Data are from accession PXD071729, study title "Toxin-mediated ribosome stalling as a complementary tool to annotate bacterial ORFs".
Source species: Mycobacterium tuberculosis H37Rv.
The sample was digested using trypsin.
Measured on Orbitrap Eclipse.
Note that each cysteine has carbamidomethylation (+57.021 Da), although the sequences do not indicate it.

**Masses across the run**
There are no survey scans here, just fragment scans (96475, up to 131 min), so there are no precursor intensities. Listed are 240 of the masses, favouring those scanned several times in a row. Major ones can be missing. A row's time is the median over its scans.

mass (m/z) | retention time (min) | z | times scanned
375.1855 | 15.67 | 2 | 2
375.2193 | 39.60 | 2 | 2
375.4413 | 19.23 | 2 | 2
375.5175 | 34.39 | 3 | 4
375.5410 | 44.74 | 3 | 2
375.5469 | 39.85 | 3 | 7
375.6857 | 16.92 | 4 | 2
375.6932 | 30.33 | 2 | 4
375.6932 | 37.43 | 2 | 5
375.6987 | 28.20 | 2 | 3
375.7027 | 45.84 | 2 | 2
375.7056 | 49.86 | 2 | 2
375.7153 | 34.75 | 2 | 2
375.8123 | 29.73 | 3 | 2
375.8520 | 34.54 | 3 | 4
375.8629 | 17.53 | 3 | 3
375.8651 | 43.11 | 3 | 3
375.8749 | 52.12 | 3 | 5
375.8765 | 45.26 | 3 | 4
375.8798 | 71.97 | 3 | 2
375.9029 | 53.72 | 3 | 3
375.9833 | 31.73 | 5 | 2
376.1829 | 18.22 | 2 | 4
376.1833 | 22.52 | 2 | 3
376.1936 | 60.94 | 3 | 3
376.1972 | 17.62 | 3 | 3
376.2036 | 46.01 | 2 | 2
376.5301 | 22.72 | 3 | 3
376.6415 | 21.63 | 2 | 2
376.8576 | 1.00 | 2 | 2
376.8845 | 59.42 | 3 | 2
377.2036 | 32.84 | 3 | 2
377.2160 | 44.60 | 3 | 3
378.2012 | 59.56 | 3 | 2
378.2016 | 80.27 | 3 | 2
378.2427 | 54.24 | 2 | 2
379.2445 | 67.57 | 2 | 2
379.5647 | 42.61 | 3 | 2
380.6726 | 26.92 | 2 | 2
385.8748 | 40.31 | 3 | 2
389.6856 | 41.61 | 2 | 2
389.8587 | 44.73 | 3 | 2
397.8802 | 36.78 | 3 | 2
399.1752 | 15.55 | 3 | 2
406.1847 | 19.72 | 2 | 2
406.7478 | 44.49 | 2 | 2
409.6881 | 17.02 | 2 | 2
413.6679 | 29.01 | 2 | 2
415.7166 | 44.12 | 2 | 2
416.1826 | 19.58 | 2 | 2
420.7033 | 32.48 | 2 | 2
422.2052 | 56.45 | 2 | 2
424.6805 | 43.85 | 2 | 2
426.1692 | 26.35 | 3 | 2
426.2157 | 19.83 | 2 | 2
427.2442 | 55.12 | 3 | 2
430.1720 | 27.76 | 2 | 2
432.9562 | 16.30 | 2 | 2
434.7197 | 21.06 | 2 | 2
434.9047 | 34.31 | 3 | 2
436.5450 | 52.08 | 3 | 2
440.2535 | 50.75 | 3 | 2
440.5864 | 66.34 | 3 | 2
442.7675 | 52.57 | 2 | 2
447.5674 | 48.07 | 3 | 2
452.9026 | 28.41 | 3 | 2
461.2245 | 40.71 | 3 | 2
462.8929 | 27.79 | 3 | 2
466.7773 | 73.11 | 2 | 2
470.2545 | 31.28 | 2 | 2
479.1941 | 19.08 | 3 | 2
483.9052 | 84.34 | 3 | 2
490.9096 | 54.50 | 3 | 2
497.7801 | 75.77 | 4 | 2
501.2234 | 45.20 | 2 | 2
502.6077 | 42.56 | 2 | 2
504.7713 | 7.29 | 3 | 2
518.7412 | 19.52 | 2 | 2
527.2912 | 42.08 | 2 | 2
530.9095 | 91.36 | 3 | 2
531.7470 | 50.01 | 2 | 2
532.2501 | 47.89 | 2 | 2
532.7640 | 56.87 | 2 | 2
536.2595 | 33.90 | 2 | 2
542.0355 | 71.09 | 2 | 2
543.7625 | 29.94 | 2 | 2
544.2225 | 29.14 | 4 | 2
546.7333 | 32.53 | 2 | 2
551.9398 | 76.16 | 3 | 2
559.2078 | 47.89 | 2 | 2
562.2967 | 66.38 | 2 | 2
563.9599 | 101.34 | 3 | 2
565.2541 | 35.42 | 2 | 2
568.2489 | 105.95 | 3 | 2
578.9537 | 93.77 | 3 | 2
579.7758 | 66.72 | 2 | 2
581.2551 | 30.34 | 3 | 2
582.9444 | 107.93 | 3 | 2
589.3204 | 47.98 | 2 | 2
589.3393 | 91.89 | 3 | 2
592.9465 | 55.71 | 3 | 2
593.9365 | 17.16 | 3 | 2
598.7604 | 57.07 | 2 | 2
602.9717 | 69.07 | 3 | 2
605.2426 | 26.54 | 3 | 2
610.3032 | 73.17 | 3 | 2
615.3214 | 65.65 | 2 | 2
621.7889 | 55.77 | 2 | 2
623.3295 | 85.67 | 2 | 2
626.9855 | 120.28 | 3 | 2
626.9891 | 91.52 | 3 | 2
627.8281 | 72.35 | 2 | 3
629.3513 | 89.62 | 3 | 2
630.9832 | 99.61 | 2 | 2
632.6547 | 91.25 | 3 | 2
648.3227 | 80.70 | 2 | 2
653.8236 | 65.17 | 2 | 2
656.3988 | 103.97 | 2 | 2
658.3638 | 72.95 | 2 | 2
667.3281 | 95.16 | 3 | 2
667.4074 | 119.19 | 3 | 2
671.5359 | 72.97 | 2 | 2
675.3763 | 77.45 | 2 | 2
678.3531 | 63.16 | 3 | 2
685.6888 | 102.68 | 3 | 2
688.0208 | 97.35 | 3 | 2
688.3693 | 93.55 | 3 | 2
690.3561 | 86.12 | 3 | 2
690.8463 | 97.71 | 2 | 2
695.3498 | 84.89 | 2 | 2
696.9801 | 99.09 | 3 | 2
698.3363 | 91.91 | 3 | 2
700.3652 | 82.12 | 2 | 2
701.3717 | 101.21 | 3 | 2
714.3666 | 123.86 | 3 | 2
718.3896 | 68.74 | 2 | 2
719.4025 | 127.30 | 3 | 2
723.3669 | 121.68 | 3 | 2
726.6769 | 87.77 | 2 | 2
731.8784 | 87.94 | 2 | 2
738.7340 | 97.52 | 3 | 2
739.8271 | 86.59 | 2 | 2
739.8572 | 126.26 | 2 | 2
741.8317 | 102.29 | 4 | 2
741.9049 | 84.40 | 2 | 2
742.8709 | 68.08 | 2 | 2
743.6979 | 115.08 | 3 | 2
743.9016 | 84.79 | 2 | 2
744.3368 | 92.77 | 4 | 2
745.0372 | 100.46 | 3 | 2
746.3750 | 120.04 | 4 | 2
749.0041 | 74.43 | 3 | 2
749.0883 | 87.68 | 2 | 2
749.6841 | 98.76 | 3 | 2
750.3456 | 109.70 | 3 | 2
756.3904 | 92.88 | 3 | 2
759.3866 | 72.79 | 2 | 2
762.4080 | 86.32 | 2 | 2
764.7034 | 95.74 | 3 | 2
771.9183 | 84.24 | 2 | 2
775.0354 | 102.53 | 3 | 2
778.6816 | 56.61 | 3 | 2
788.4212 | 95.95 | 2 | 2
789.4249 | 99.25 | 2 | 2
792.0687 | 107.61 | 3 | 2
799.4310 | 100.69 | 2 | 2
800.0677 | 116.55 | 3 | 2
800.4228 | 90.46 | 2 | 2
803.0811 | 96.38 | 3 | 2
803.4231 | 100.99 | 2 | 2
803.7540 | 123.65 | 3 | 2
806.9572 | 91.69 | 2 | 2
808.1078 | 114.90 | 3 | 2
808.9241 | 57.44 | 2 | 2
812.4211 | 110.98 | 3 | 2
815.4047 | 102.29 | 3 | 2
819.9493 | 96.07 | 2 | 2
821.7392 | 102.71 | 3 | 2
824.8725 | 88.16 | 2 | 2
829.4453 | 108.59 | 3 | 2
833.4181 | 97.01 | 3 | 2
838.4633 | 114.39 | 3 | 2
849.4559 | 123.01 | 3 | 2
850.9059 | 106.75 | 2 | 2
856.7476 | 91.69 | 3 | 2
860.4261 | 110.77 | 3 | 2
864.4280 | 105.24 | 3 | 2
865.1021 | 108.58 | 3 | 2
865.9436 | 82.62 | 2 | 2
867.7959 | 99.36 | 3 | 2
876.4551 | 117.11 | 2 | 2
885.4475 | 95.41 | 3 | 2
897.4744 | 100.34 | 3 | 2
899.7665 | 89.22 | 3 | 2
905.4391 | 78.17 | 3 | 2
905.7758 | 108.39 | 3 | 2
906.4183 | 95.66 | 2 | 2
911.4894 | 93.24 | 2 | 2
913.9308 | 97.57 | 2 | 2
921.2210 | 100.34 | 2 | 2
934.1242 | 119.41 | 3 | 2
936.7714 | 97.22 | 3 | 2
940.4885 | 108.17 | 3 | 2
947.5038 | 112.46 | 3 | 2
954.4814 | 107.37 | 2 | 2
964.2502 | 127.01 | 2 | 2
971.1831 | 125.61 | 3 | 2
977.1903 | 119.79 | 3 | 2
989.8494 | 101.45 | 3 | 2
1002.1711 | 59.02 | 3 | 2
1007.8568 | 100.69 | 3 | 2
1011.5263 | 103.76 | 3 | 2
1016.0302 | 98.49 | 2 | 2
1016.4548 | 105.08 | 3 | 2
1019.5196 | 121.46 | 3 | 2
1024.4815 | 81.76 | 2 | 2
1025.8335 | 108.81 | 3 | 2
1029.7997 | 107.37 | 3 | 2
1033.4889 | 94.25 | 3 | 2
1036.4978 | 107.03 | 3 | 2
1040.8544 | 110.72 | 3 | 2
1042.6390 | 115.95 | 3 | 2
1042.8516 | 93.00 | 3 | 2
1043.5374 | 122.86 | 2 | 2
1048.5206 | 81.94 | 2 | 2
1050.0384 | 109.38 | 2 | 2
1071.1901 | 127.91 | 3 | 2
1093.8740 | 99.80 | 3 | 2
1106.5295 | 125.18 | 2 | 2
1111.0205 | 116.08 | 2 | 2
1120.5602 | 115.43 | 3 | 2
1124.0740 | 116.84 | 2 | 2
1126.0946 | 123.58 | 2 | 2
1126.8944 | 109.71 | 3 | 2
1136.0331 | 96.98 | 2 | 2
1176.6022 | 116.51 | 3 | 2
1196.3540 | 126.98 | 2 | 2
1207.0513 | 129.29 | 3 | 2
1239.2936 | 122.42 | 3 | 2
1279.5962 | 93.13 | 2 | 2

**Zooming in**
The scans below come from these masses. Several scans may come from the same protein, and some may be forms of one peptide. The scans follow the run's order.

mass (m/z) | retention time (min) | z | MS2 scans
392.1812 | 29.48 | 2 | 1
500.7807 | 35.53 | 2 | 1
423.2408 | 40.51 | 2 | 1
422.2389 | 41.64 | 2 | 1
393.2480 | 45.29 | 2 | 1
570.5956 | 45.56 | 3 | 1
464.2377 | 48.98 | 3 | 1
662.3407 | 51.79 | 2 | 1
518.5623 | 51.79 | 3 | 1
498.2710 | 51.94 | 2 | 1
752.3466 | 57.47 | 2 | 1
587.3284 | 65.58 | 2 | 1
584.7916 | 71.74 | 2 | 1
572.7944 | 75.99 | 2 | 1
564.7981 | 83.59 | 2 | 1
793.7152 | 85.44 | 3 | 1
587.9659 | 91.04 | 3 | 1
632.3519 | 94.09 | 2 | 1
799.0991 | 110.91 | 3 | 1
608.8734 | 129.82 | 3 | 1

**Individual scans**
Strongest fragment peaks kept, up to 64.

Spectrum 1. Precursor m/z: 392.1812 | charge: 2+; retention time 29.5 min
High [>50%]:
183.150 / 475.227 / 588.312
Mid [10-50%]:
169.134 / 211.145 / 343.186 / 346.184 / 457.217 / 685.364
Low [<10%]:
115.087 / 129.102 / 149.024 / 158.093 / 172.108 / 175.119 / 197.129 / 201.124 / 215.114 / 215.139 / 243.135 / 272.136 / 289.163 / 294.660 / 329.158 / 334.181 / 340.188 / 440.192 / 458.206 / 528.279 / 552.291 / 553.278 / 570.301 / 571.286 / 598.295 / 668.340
Matches: none found
Some peaks fit a peptide that may have been co-isolated: VPLEGGGR, 2+, precursor 392.72. Ions: y1 175.119, b2 197.129, y3 289.163, y4 346.184, y5 475.227, y6 588.312, y7 685.364

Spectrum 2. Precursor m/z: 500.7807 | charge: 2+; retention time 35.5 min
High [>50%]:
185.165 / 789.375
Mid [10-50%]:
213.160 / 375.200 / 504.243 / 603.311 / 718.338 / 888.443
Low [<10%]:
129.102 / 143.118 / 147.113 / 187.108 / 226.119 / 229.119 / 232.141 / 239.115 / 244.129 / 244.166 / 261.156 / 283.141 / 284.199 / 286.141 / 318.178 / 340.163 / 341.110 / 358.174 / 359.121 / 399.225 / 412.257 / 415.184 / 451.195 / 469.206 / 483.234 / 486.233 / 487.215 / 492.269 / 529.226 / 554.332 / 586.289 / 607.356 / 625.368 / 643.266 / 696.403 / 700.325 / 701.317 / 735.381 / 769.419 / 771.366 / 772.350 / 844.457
Matches: {"LVSPVEAER at M+1": "75%"}
Fragment assignments:
a2: 185.165
int(VS): 187.108
b2: 213.160
int(VE): 229.119
y3-NH3: 358.174
y3: 375.200
y4-H2O: 486.233
y4-NH3: 487.215
y4: 504.243
y5-NH3: 586.289
y5: 603.311
Likely also present: LVADVEGGNK, 2+, precursor 501.27. Ions: y1 147.113, y2 261.156, b3 284.199, y3 318.178, b4 399.225, y7 718.338, y8 789.375, y9 888.443

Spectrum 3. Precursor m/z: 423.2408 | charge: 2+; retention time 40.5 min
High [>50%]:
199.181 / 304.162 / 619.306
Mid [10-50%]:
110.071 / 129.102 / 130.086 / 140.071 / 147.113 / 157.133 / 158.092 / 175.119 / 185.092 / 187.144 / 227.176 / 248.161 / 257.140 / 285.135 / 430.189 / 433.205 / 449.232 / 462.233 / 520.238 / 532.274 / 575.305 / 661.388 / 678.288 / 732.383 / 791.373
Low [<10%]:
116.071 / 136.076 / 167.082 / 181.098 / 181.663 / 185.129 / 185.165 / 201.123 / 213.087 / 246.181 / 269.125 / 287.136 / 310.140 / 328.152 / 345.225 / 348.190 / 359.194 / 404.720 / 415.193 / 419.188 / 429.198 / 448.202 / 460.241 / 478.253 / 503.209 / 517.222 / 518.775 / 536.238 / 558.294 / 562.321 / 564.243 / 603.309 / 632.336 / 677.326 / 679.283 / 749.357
Matches: {"LIVTDER": "99%"}
Protein: ESX-2 secretion system protein EccA2 (eccA2, P9WPH7)
Fragment assignments:
y1-NH3: 158.092
y1: 175.119
a2: 199.181
b2: 227.176
y2-NH3: 287.136
y2: 304.162
y3: 419.188
y4-NH3: 503.209
y4: 520.238
y5: 619.306
y6: 732.383
Likely also present: HFYSQAVEER, 3+, precursor 422.54. Ions: b2 285.135, y3 433.205, b3 448.202, y4 532.274, y5 603.309

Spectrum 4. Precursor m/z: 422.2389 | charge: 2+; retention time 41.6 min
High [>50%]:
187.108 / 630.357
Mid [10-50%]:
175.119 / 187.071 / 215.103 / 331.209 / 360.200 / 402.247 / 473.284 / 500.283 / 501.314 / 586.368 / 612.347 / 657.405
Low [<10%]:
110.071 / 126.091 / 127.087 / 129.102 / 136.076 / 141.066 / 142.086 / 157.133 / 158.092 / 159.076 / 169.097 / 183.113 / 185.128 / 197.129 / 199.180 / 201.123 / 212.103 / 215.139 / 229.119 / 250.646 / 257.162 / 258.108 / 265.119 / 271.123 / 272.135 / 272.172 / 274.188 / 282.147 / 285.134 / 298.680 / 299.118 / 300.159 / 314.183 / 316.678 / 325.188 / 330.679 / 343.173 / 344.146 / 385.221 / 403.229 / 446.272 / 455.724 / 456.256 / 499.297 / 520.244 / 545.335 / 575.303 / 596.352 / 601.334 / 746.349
Matches: {"ADALLANR": "85%", "ADAILANR": "10%"}
Protein: ESX-2 secretion system protein EccA2 (eccA2, P9WPH7)
Fragment assignments for the leading candidate:
y1-NH3: 158.092
a2: 159.076
y1: 175.119
b2: 187.071
b3: 258.108
y2-NH3: 272.135
y3-NH3: 343.173
y3: 360.200
y4-NH3: 456.256
y4: 473.284
y5: 586.368
y6: 657.405

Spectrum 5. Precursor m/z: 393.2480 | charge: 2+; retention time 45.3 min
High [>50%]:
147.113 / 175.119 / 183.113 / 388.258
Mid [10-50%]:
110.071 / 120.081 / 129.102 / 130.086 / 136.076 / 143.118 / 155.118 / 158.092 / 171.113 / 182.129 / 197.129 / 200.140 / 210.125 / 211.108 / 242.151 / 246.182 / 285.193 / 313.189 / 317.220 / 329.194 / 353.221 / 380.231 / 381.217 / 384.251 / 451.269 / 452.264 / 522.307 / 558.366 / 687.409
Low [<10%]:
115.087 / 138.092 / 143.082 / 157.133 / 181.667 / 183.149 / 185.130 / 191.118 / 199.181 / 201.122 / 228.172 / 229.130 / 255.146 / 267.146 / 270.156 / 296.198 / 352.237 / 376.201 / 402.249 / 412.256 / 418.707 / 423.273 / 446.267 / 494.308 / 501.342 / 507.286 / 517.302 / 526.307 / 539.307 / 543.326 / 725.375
Matches: {"QVGLAAVK": "99%"}
Protein: ESX-2 secretion system protein EccA2 (eccA2, P9WPH7)
Fragment assignments:
y1-H2O: 129.102
y1-NH3: 130.086
y1: 147.113
a2: 200.140
b2-H2O: 210.125
b2-NH3: 211.108
y2-H2O: 228.172
int(GLA): 242.151
y2: 246.182
b3-H2O: 267.146
int(GLAA): 313.189
y3: 317.220
b4-H2O: 380.231
b4-NH3: 381.217
y4: 388.258
b5-H2O: 451.269
y5: 501.342
b6-H2O: 522.307
y6: 558.366

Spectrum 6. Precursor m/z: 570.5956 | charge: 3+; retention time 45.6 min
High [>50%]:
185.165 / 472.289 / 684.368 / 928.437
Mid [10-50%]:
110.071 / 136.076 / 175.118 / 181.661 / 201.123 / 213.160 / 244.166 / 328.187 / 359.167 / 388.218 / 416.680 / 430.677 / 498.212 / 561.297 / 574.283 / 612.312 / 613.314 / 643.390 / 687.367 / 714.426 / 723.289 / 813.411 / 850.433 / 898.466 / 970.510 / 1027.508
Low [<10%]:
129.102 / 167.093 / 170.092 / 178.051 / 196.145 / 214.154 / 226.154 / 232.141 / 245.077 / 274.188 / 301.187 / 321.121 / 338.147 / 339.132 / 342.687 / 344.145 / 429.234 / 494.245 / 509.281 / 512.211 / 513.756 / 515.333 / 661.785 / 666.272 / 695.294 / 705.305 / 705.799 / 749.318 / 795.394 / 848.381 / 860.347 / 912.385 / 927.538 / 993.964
Matches: {"RSDFCGHYIGESGPK": "99%"}
Protein: ESX-2 secretion system protein EccA2 (eccA2, P9WPH7)
Fragment assignments:
imm H: 110.071
y1-H2O: 129.102
imm Y: 136.076
y2-H2O: 226.154
y2: 244.166
y3: 301.187
b3: 359.167
y4: 388.218
b7^2: 430.677
y9^2: 494.245
b8^2: 512.211
y10-H2O^2: 513.756
y6: 574.283
b11^2: 661.785
b5: 666.272
y7: 687.367
a6: 695.294
b12^2: 705.305
b6: 723.289
y8: 850.433
b7: 860.347
Likely also present: IVDEPDPVTR, 2+, precursor 570.80. Ions: y1 175.118, b2 213.160, b3 328.187, y4 472.289, y6 684.368, y7 813.411, y8 928.437, y9 1027.508

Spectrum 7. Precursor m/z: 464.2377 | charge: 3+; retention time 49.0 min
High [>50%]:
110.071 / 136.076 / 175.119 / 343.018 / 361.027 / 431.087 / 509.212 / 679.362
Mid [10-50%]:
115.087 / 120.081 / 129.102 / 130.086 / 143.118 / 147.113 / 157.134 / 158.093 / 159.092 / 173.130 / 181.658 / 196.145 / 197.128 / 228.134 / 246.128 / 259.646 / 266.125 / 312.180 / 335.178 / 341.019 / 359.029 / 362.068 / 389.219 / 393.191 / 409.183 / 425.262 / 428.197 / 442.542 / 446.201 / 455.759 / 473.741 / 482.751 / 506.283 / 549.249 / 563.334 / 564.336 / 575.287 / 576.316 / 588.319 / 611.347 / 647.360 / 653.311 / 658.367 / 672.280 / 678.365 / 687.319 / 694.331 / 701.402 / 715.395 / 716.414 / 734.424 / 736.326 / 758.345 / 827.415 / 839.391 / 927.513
Matches: {"QLNAHSEWLHR": "90%"}
Protein: ESX-2 secretion system protein EccA2 (eccA2, P9WPH7)
Fragment assignments:
imm H: 110.071
y1-NH3: 158.093
imm W: 159.092
y1: 175.119
y2: 312.180
y3: 425.262
y7-H2O^2: 473.741
y9^2: 575.287
y4: 611.347
y6: 827.415
Likely also present: HQQDYAALQGMK, 3+, precursor 463.89. Ions: y1 147.113, b2 266.125, y3 335.178, b4 509.212, y5 576.316, y6 647.360, b5 672.280

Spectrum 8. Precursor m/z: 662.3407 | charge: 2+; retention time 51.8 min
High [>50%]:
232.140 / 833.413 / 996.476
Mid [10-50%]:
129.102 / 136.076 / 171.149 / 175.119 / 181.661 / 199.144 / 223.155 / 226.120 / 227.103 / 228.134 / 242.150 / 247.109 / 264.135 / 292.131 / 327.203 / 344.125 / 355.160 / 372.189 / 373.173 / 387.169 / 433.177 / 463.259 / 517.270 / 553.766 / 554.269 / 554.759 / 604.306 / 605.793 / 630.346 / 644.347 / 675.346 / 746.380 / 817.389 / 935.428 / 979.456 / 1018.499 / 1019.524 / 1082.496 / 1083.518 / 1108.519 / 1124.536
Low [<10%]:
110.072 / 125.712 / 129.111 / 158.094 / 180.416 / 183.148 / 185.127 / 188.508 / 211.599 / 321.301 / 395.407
Matches: unknown
Some peaks fit a peptide that may have been co-isolated: VVQYSAASGLDGR, 2+, precursor 661.84. Ions: y1 175.119, b2 199.144, y2 232.140, b3 327.203, y5 517.270, y6 604.306, y7 675.346, y8 746.380, y9 833.413, y10 996.476, y11 1124.536

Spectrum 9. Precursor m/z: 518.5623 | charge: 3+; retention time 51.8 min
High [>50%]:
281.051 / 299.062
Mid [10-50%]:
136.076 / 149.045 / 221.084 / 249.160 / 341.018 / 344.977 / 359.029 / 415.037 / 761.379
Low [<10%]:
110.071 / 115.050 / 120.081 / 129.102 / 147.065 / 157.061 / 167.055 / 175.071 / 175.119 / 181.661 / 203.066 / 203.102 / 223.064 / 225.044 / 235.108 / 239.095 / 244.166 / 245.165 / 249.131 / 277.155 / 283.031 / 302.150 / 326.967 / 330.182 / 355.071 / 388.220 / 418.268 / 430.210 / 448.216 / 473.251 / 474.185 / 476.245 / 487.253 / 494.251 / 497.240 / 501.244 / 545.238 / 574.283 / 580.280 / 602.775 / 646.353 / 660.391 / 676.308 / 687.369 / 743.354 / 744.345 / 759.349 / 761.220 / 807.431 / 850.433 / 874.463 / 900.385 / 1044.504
Against scan 6, this peptide measures about 156.10 Da lighter. Recurring here: scan 6's y2, y4, y6, y7, y8 and y9^2. Shifted by that mass: scan 6's b3 to 203.066 (b2 here).
Matches: {"SDFCGHYIGESGPK": "90%"}
Protein: ESX-2 secretion system protein EccA2 (eccA2, P9WPH7)
Fragment assignments:
imm H: 110.071
imm F: 120.081
y1-H2O: 129.102
imm Y: 136.076
a2: 175.071
b2: 203.066
y2: 244.166
y4: 388.220
y9^2: 494.251
y6: 574.283
y11^2: 602.775
y12^2: 676.308
y7: 687.369
y8: 850.433
y10: 1044.504

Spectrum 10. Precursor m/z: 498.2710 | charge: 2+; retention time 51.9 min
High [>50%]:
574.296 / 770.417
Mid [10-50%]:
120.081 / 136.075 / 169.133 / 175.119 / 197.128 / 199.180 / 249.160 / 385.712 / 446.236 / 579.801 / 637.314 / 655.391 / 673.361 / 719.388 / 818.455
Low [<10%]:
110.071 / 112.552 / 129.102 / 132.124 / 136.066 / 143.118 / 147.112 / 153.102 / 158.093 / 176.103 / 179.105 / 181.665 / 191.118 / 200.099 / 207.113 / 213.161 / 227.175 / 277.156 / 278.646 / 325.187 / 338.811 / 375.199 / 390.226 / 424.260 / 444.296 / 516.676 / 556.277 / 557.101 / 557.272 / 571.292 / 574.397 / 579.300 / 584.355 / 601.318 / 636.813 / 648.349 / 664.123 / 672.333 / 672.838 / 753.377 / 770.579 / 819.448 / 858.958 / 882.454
Matches: {"IYAGM(ox)GIVR": "99%"}
Protein: ESX-2 secretion system protein EccA2 (eccA2, P9WPH7)
Fragment assignments:
imm Y: 136.075
y1-NH3: 158.093
y1: 175.119
a2: 249.160
b2: 277.156
y4: 444.296
y5-NH3: 574.296
y6-CH4SO: 584.355
y6: 648.349
y7-CH4SO: 655.391
y7: 719.388
y8-CH4SO: 818.455
y8: 882.454
Likely also present: LIPVQAAER, 2+, precursor 498.80. Ions: b2 227.175, y3 375.199, y4 446.236, y6 673.361, y7 770.417

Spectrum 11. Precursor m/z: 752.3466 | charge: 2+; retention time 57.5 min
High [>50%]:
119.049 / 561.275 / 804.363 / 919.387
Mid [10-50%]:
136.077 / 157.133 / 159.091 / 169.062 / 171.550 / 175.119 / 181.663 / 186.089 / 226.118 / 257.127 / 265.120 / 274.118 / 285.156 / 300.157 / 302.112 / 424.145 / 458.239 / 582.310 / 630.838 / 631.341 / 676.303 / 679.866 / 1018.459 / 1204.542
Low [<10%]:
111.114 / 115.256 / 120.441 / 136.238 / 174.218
Matches: unidentified

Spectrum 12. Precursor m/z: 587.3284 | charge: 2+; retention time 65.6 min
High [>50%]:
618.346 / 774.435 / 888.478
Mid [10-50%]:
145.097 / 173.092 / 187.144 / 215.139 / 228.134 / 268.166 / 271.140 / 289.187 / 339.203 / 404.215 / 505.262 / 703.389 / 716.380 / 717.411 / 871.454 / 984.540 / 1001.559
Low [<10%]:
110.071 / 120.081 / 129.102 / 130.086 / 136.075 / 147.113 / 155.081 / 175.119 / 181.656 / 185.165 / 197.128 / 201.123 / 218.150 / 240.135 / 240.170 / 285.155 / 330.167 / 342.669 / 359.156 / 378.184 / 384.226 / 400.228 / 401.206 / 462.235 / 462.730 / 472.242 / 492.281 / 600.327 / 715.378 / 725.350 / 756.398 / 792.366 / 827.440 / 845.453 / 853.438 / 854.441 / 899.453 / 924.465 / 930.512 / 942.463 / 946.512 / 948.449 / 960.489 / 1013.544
Matches: {"ATINGVLTDAAK": "99%"}
Protein: ESX-2 secretion system protein EccA2 (eccA2, P9WPH7)
Fragment assignments:
y1-H2O: 129.102
y1-NH3: 130.086
a2: 145.097
y1: 147.113
b2-H2O: 155.081
b2: 173.092
int(TI-CO): 187.144
int(TI-H2O): 197.128
y2-NH3: 201.123
int(TI): 215.139
y2: 218.150
int(IN): 228.134
b3-H2O: 268.166
int(NGV): 271.140
int(ING): 285.155
y3: 289.187
int(LTD): 330.167
int(TDAA): 359.156
int(INGV): 384.226
int(LTDA): 401.206
y4: 404.215
y10-H2O^2: 492.281
y5: 505.262
y6: 618.346
y7: 717.411
y8: 774.435
y9-NH3: 871.454
y9: 888.478
y10-NH3: 984.540
y10: 1001.559

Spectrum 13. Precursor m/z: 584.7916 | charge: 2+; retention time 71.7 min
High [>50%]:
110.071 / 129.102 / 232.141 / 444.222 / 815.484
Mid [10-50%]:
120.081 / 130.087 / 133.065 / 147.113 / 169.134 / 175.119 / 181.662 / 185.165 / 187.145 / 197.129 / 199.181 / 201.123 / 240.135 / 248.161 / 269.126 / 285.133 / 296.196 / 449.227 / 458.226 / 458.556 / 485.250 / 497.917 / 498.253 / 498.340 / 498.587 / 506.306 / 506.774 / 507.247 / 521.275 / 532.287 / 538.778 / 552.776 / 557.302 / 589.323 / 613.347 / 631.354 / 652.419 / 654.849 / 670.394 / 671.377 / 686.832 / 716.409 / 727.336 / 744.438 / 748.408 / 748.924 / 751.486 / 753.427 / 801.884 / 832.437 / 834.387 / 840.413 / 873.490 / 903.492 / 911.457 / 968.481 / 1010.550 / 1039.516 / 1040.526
Matches: {"NLTEFGFGAGR": "90%"}
Protein: Uncharacterized protein (ERS007681_01212, A0A0T9EAF1)
Fragment assignments:
imm F: 120.081
y1: 175.119
y2: 232.141
b4: 458.226
y8: 840.413

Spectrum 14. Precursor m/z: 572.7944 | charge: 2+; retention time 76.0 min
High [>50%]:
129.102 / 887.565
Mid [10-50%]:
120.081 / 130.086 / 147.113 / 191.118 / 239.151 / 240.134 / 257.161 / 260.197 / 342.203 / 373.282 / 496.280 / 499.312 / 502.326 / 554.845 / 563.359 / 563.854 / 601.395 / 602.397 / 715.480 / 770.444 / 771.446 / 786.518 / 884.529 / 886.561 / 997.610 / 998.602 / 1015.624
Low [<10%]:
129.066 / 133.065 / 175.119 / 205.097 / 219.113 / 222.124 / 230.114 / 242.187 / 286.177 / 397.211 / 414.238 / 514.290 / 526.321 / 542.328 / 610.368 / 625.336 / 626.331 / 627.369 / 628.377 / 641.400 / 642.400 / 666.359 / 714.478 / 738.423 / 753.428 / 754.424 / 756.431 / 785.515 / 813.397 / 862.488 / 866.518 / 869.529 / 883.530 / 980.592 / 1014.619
Matches: {"AFLM(ox)YVTQR": "90%"}
Protein: ESX-2 secretion system protein EccA2 (eccA2, P9WPH7)
Fragment assignments:
imm F: 120.081
y1: 175.119
a2: 191.118
b2: 219.113
y5: 666.359
y6: 813.397

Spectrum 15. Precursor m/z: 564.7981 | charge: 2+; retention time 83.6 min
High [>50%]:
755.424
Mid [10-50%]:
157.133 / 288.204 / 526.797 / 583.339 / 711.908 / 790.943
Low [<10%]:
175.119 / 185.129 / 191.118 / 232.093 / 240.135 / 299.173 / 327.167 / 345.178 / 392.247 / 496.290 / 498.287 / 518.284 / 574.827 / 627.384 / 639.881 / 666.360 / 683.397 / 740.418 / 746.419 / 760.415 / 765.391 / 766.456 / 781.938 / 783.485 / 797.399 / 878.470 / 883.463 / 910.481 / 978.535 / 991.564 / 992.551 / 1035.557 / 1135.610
Relative to scan 14, the neutral mass is about 15.99 Da lighter. The peaks in common include that scan's y1 and y5. Shifted by that mass: scan 14's y6 to 797.399.
Matches: {"AFLMYVTQR": "90%"}
Protein: ESX-2 secretion system protein EccA2 (eccA2, P9WPH7)
Fragment assignments:
y1: 175.119
a2: 191.118
y5: 666.360
y6: 797.399
y7: 910.481

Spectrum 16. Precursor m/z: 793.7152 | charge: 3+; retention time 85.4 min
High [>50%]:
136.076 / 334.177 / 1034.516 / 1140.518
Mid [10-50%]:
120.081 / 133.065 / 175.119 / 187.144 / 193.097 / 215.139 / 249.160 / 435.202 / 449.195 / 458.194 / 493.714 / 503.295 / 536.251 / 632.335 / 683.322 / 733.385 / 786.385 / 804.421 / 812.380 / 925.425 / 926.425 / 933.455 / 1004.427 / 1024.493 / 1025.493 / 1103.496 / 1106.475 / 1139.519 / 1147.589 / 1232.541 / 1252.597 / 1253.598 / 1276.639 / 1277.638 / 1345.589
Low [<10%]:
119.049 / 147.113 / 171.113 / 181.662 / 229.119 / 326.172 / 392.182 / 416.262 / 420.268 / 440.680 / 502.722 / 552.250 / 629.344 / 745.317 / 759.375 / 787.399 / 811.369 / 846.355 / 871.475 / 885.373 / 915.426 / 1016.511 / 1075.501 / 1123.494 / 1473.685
Matches: {"TGRDDEATSAVELTEATESAVAR": "99%"}
Protein: Protein translocase subunit SecF (secF, P9WGN9)
Fragment assignments:
y1: 175.119
y4: 416.262
b9-H2O^2: 458.194
b10-H2O^2: 493.714
b10^2: 502.722
y5: 503.295
b11^2: 552.250
y6: 632.335
y7: 733.385
b7: 745.317
y8-NH3: 787.399
y8: 804.421
b8: 846.355
y9: 933.455
b10: 1004.427
y10-H2O: 1016.511
y10: 1034.516
a11: 1075.501
b11: 1103.496
y11: 1147.589
b12: 1232.541
y12: 1276.639
y12 isotope: 1277.638
Likely also present: IGYIDVNQFTCQK, 2+, precursor 793.39. Ions: y1 147.113, b2 171.113, b3 334.177, y3 435.202, y4 536.251, y5 683.322, y7 925.425, y8 1024.493, y9 1139.519, y10 1252.597

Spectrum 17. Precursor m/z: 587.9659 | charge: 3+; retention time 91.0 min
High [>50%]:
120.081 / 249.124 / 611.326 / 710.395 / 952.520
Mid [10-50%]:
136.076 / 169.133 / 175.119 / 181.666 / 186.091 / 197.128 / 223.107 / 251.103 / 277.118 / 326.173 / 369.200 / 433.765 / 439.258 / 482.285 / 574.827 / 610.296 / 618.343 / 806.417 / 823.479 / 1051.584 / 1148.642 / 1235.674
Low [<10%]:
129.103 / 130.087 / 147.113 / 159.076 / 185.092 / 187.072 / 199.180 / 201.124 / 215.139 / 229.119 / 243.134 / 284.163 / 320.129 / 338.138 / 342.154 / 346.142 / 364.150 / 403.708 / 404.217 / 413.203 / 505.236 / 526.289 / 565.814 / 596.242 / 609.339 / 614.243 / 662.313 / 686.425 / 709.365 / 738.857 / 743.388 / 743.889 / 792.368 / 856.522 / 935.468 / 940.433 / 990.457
Matches: {"FESYSPVEIVEIGHR": "99%"}
Protein: ESX-2 secretion system protein EccA2 (eccA2, P9WPH7)
Fragment assignments:
imm F: 120.081
imm Y: 136.076
int(PV-CO): 169.133
y1: 175.119
int(SP): 185.092
int(PV): 197.128
int(VE-CO): 201.124
int(EI-CO): 215.139
int(SY-CO): 223.107
int(VE): 229.119
int(EI): 243.134
a2: 249.124
int(SY): 251.103
b2: 277.118
int(SPV): 284.163
int(PVE): 326.173
b3-H2O: 346.142
b3: 364.150
y3: 369.200
int(SPVE): 413.203
int(PVEI): 439.258
y4: 482.285
y10-H2O^2: 565.814
y10^2: 574.827
y11-H2O^2: 609.339
y5: 611.326
b5: 614.243
y11^2: 618.343
y6: 710.395
y13^2: 743.388
y13^2 isotope: 743.889
y7: 823.479
y8: 952.520
y9: 1051.584
y10: 1148.642
y11: 1235.674

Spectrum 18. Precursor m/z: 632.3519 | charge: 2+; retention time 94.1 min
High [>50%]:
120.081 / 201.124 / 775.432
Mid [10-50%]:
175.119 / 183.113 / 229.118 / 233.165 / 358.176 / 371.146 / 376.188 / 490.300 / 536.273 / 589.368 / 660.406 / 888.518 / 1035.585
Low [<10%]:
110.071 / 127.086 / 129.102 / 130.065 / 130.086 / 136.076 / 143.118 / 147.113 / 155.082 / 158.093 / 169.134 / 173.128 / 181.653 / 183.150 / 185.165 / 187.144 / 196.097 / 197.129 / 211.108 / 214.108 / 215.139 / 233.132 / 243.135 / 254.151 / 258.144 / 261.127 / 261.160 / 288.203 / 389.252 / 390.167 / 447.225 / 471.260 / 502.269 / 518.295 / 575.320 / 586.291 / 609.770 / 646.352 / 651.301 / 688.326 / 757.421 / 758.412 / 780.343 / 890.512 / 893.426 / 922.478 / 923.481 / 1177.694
Matches: {"EVFLDAVTTIR": "99%"}
Protein: ESX-2 secretion system protein EccA2 (eccA2, P9WPH7)
Fragment assignments:
imm F: 120.081
y1-NH3: 158.093
y1: 175.119
int(TI-CO): 187.144
int(TI-H2O): 197.129
a2: 201.124
b2-H2O: 211.108
int(TI): 215.139
b2: 229.118
int(FL-CO): 233.165
int(FL): 261.160
y2: 288.203
b3-H2O: 358.176
b3: 376.188
y3: 389.252
int(FLDA): 447.225
b4-H2O: 471.260
y4: 490.300
y9^2: 518.295
b5-H2O: 586.291
y5: 589.368
y6: 660.406
y7-H2O: 757.421
y7-NH3: 758.412
y7: 775.432
y8: 888.518
y9: 1035.585

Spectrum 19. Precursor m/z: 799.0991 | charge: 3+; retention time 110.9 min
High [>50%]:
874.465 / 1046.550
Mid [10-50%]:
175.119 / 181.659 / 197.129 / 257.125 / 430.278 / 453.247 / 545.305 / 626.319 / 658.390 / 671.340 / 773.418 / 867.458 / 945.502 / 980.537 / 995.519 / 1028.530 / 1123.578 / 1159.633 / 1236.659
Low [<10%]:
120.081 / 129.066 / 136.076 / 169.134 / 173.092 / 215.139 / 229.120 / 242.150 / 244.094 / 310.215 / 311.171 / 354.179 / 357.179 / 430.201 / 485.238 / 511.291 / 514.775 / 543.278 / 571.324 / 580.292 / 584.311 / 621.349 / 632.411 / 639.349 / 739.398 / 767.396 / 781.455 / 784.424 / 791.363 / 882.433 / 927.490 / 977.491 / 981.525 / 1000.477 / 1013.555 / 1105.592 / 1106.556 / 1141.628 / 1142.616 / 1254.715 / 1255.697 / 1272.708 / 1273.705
Matches: {"AGQPVSVQDLQIITATDIDAAIR": "99%"}
Protein: ESX-2 secretion system protein EccA2 (eccA2, P9WPH7)
Fragment assignments:
b2: 129.066
int(PV-CO): 169.134
int(TA): 173.092
y1: 175.119
int(PV): 197.129
int(IT): 215.139
int(DL): 229.120
int(LQ): 242.150
int(QD): 244.094
b3: 257.125
b4: 354.179
int(QDL): 357.179
y4: 430.278
b5: 453.247
int(QDLQ): 485.238
int(PVSVQ): 511.291
y10-H2O^2: 514.775
y5: 545.305
int(PVSVQD): 626.319
b7: 639.349
y6: 658.390
y7: 773.418
y8: 874.465
b9: 882.433
y9-H2O: 927.490
y9: 945.502
b10: 995.519
y10-H2O: 1028.530
y10: 1046.550
b11-NH3: 1106.556
b11: 1123.578
y11-H2O: 1141.628
y11-NH3: 1142.616
y11: 1159.633
b12: 1236.659
y12-H2O: 1254.715
y12-NH3: 1255.697
y12: 1272.708
y12 isotope: 1273.705

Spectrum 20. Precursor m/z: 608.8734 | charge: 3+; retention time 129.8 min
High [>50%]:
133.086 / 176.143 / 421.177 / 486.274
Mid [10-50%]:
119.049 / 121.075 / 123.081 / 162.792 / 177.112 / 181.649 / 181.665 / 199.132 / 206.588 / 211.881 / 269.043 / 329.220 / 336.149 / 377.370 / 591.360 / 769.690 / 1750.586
Matches: no reliable match

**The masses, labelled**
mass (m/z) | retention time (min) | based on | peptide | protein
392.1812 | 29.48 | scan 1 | unlabelled | -
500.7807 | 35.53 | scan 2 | LVSPVEAER at M+1 (uncertain) | -
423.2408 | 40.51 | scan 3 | LIVTDER | eccA2
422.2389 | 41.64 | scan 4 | ADALLANR | eccA2
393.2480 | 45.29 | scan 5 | QVGLAAVK | eccA2
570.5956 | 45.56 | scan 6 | RSDFCGHYIGESGPK | eccA2
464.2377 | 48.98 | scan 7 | QLNAHSEWLHR | eccA2
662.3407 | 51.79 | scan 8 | unlabelled | -
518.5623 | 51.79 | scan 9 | SDFCGHYIGESGPK | eccA2
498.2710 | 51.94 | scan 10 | IYAGM(ox)GIVR | eccA2
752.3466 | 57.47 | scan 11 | unlabelled | -
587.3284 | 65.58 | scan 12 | ATINGVLTDAAK | eccA2
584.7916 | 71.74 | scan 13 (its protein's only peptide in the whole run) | NLTEFGFGAGR | Uncharacterized protein (A0A0T9EAF1) (rests on one peptide)
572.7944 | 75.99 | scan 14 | AFLM(ox)YVTQR | eccA2
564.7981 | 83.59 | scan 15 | AFLMYVTQR | eccA2
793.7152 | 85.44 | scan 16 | TGRDDEATSAVELTEATESAVAR | secF
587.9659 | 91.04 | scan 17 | FESYSPVEIVEIGHR | eccA2
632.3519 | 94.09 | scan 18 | EVFLDAVTTIR | eccA2
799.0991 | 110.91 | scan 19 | AGQPVSVQDLQIITATDIDAAIR | eccA2
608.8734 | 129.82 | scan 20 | unlabelled | -

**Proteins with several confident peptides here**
- Scans 3, 4, 5, 6, 7, 9, 10, 12, 14, 15, 17, 18 and 19: 12 peptides of ESX-2 secretion system protein EccA2 (eccA2, P9WPH7). These scans cover residues 67-77, 123-130, 147-155, 262-273, 283-289, 332-339, 389-397, 406-420, 503-517, 532-542 and 583-605 of its 619 residues.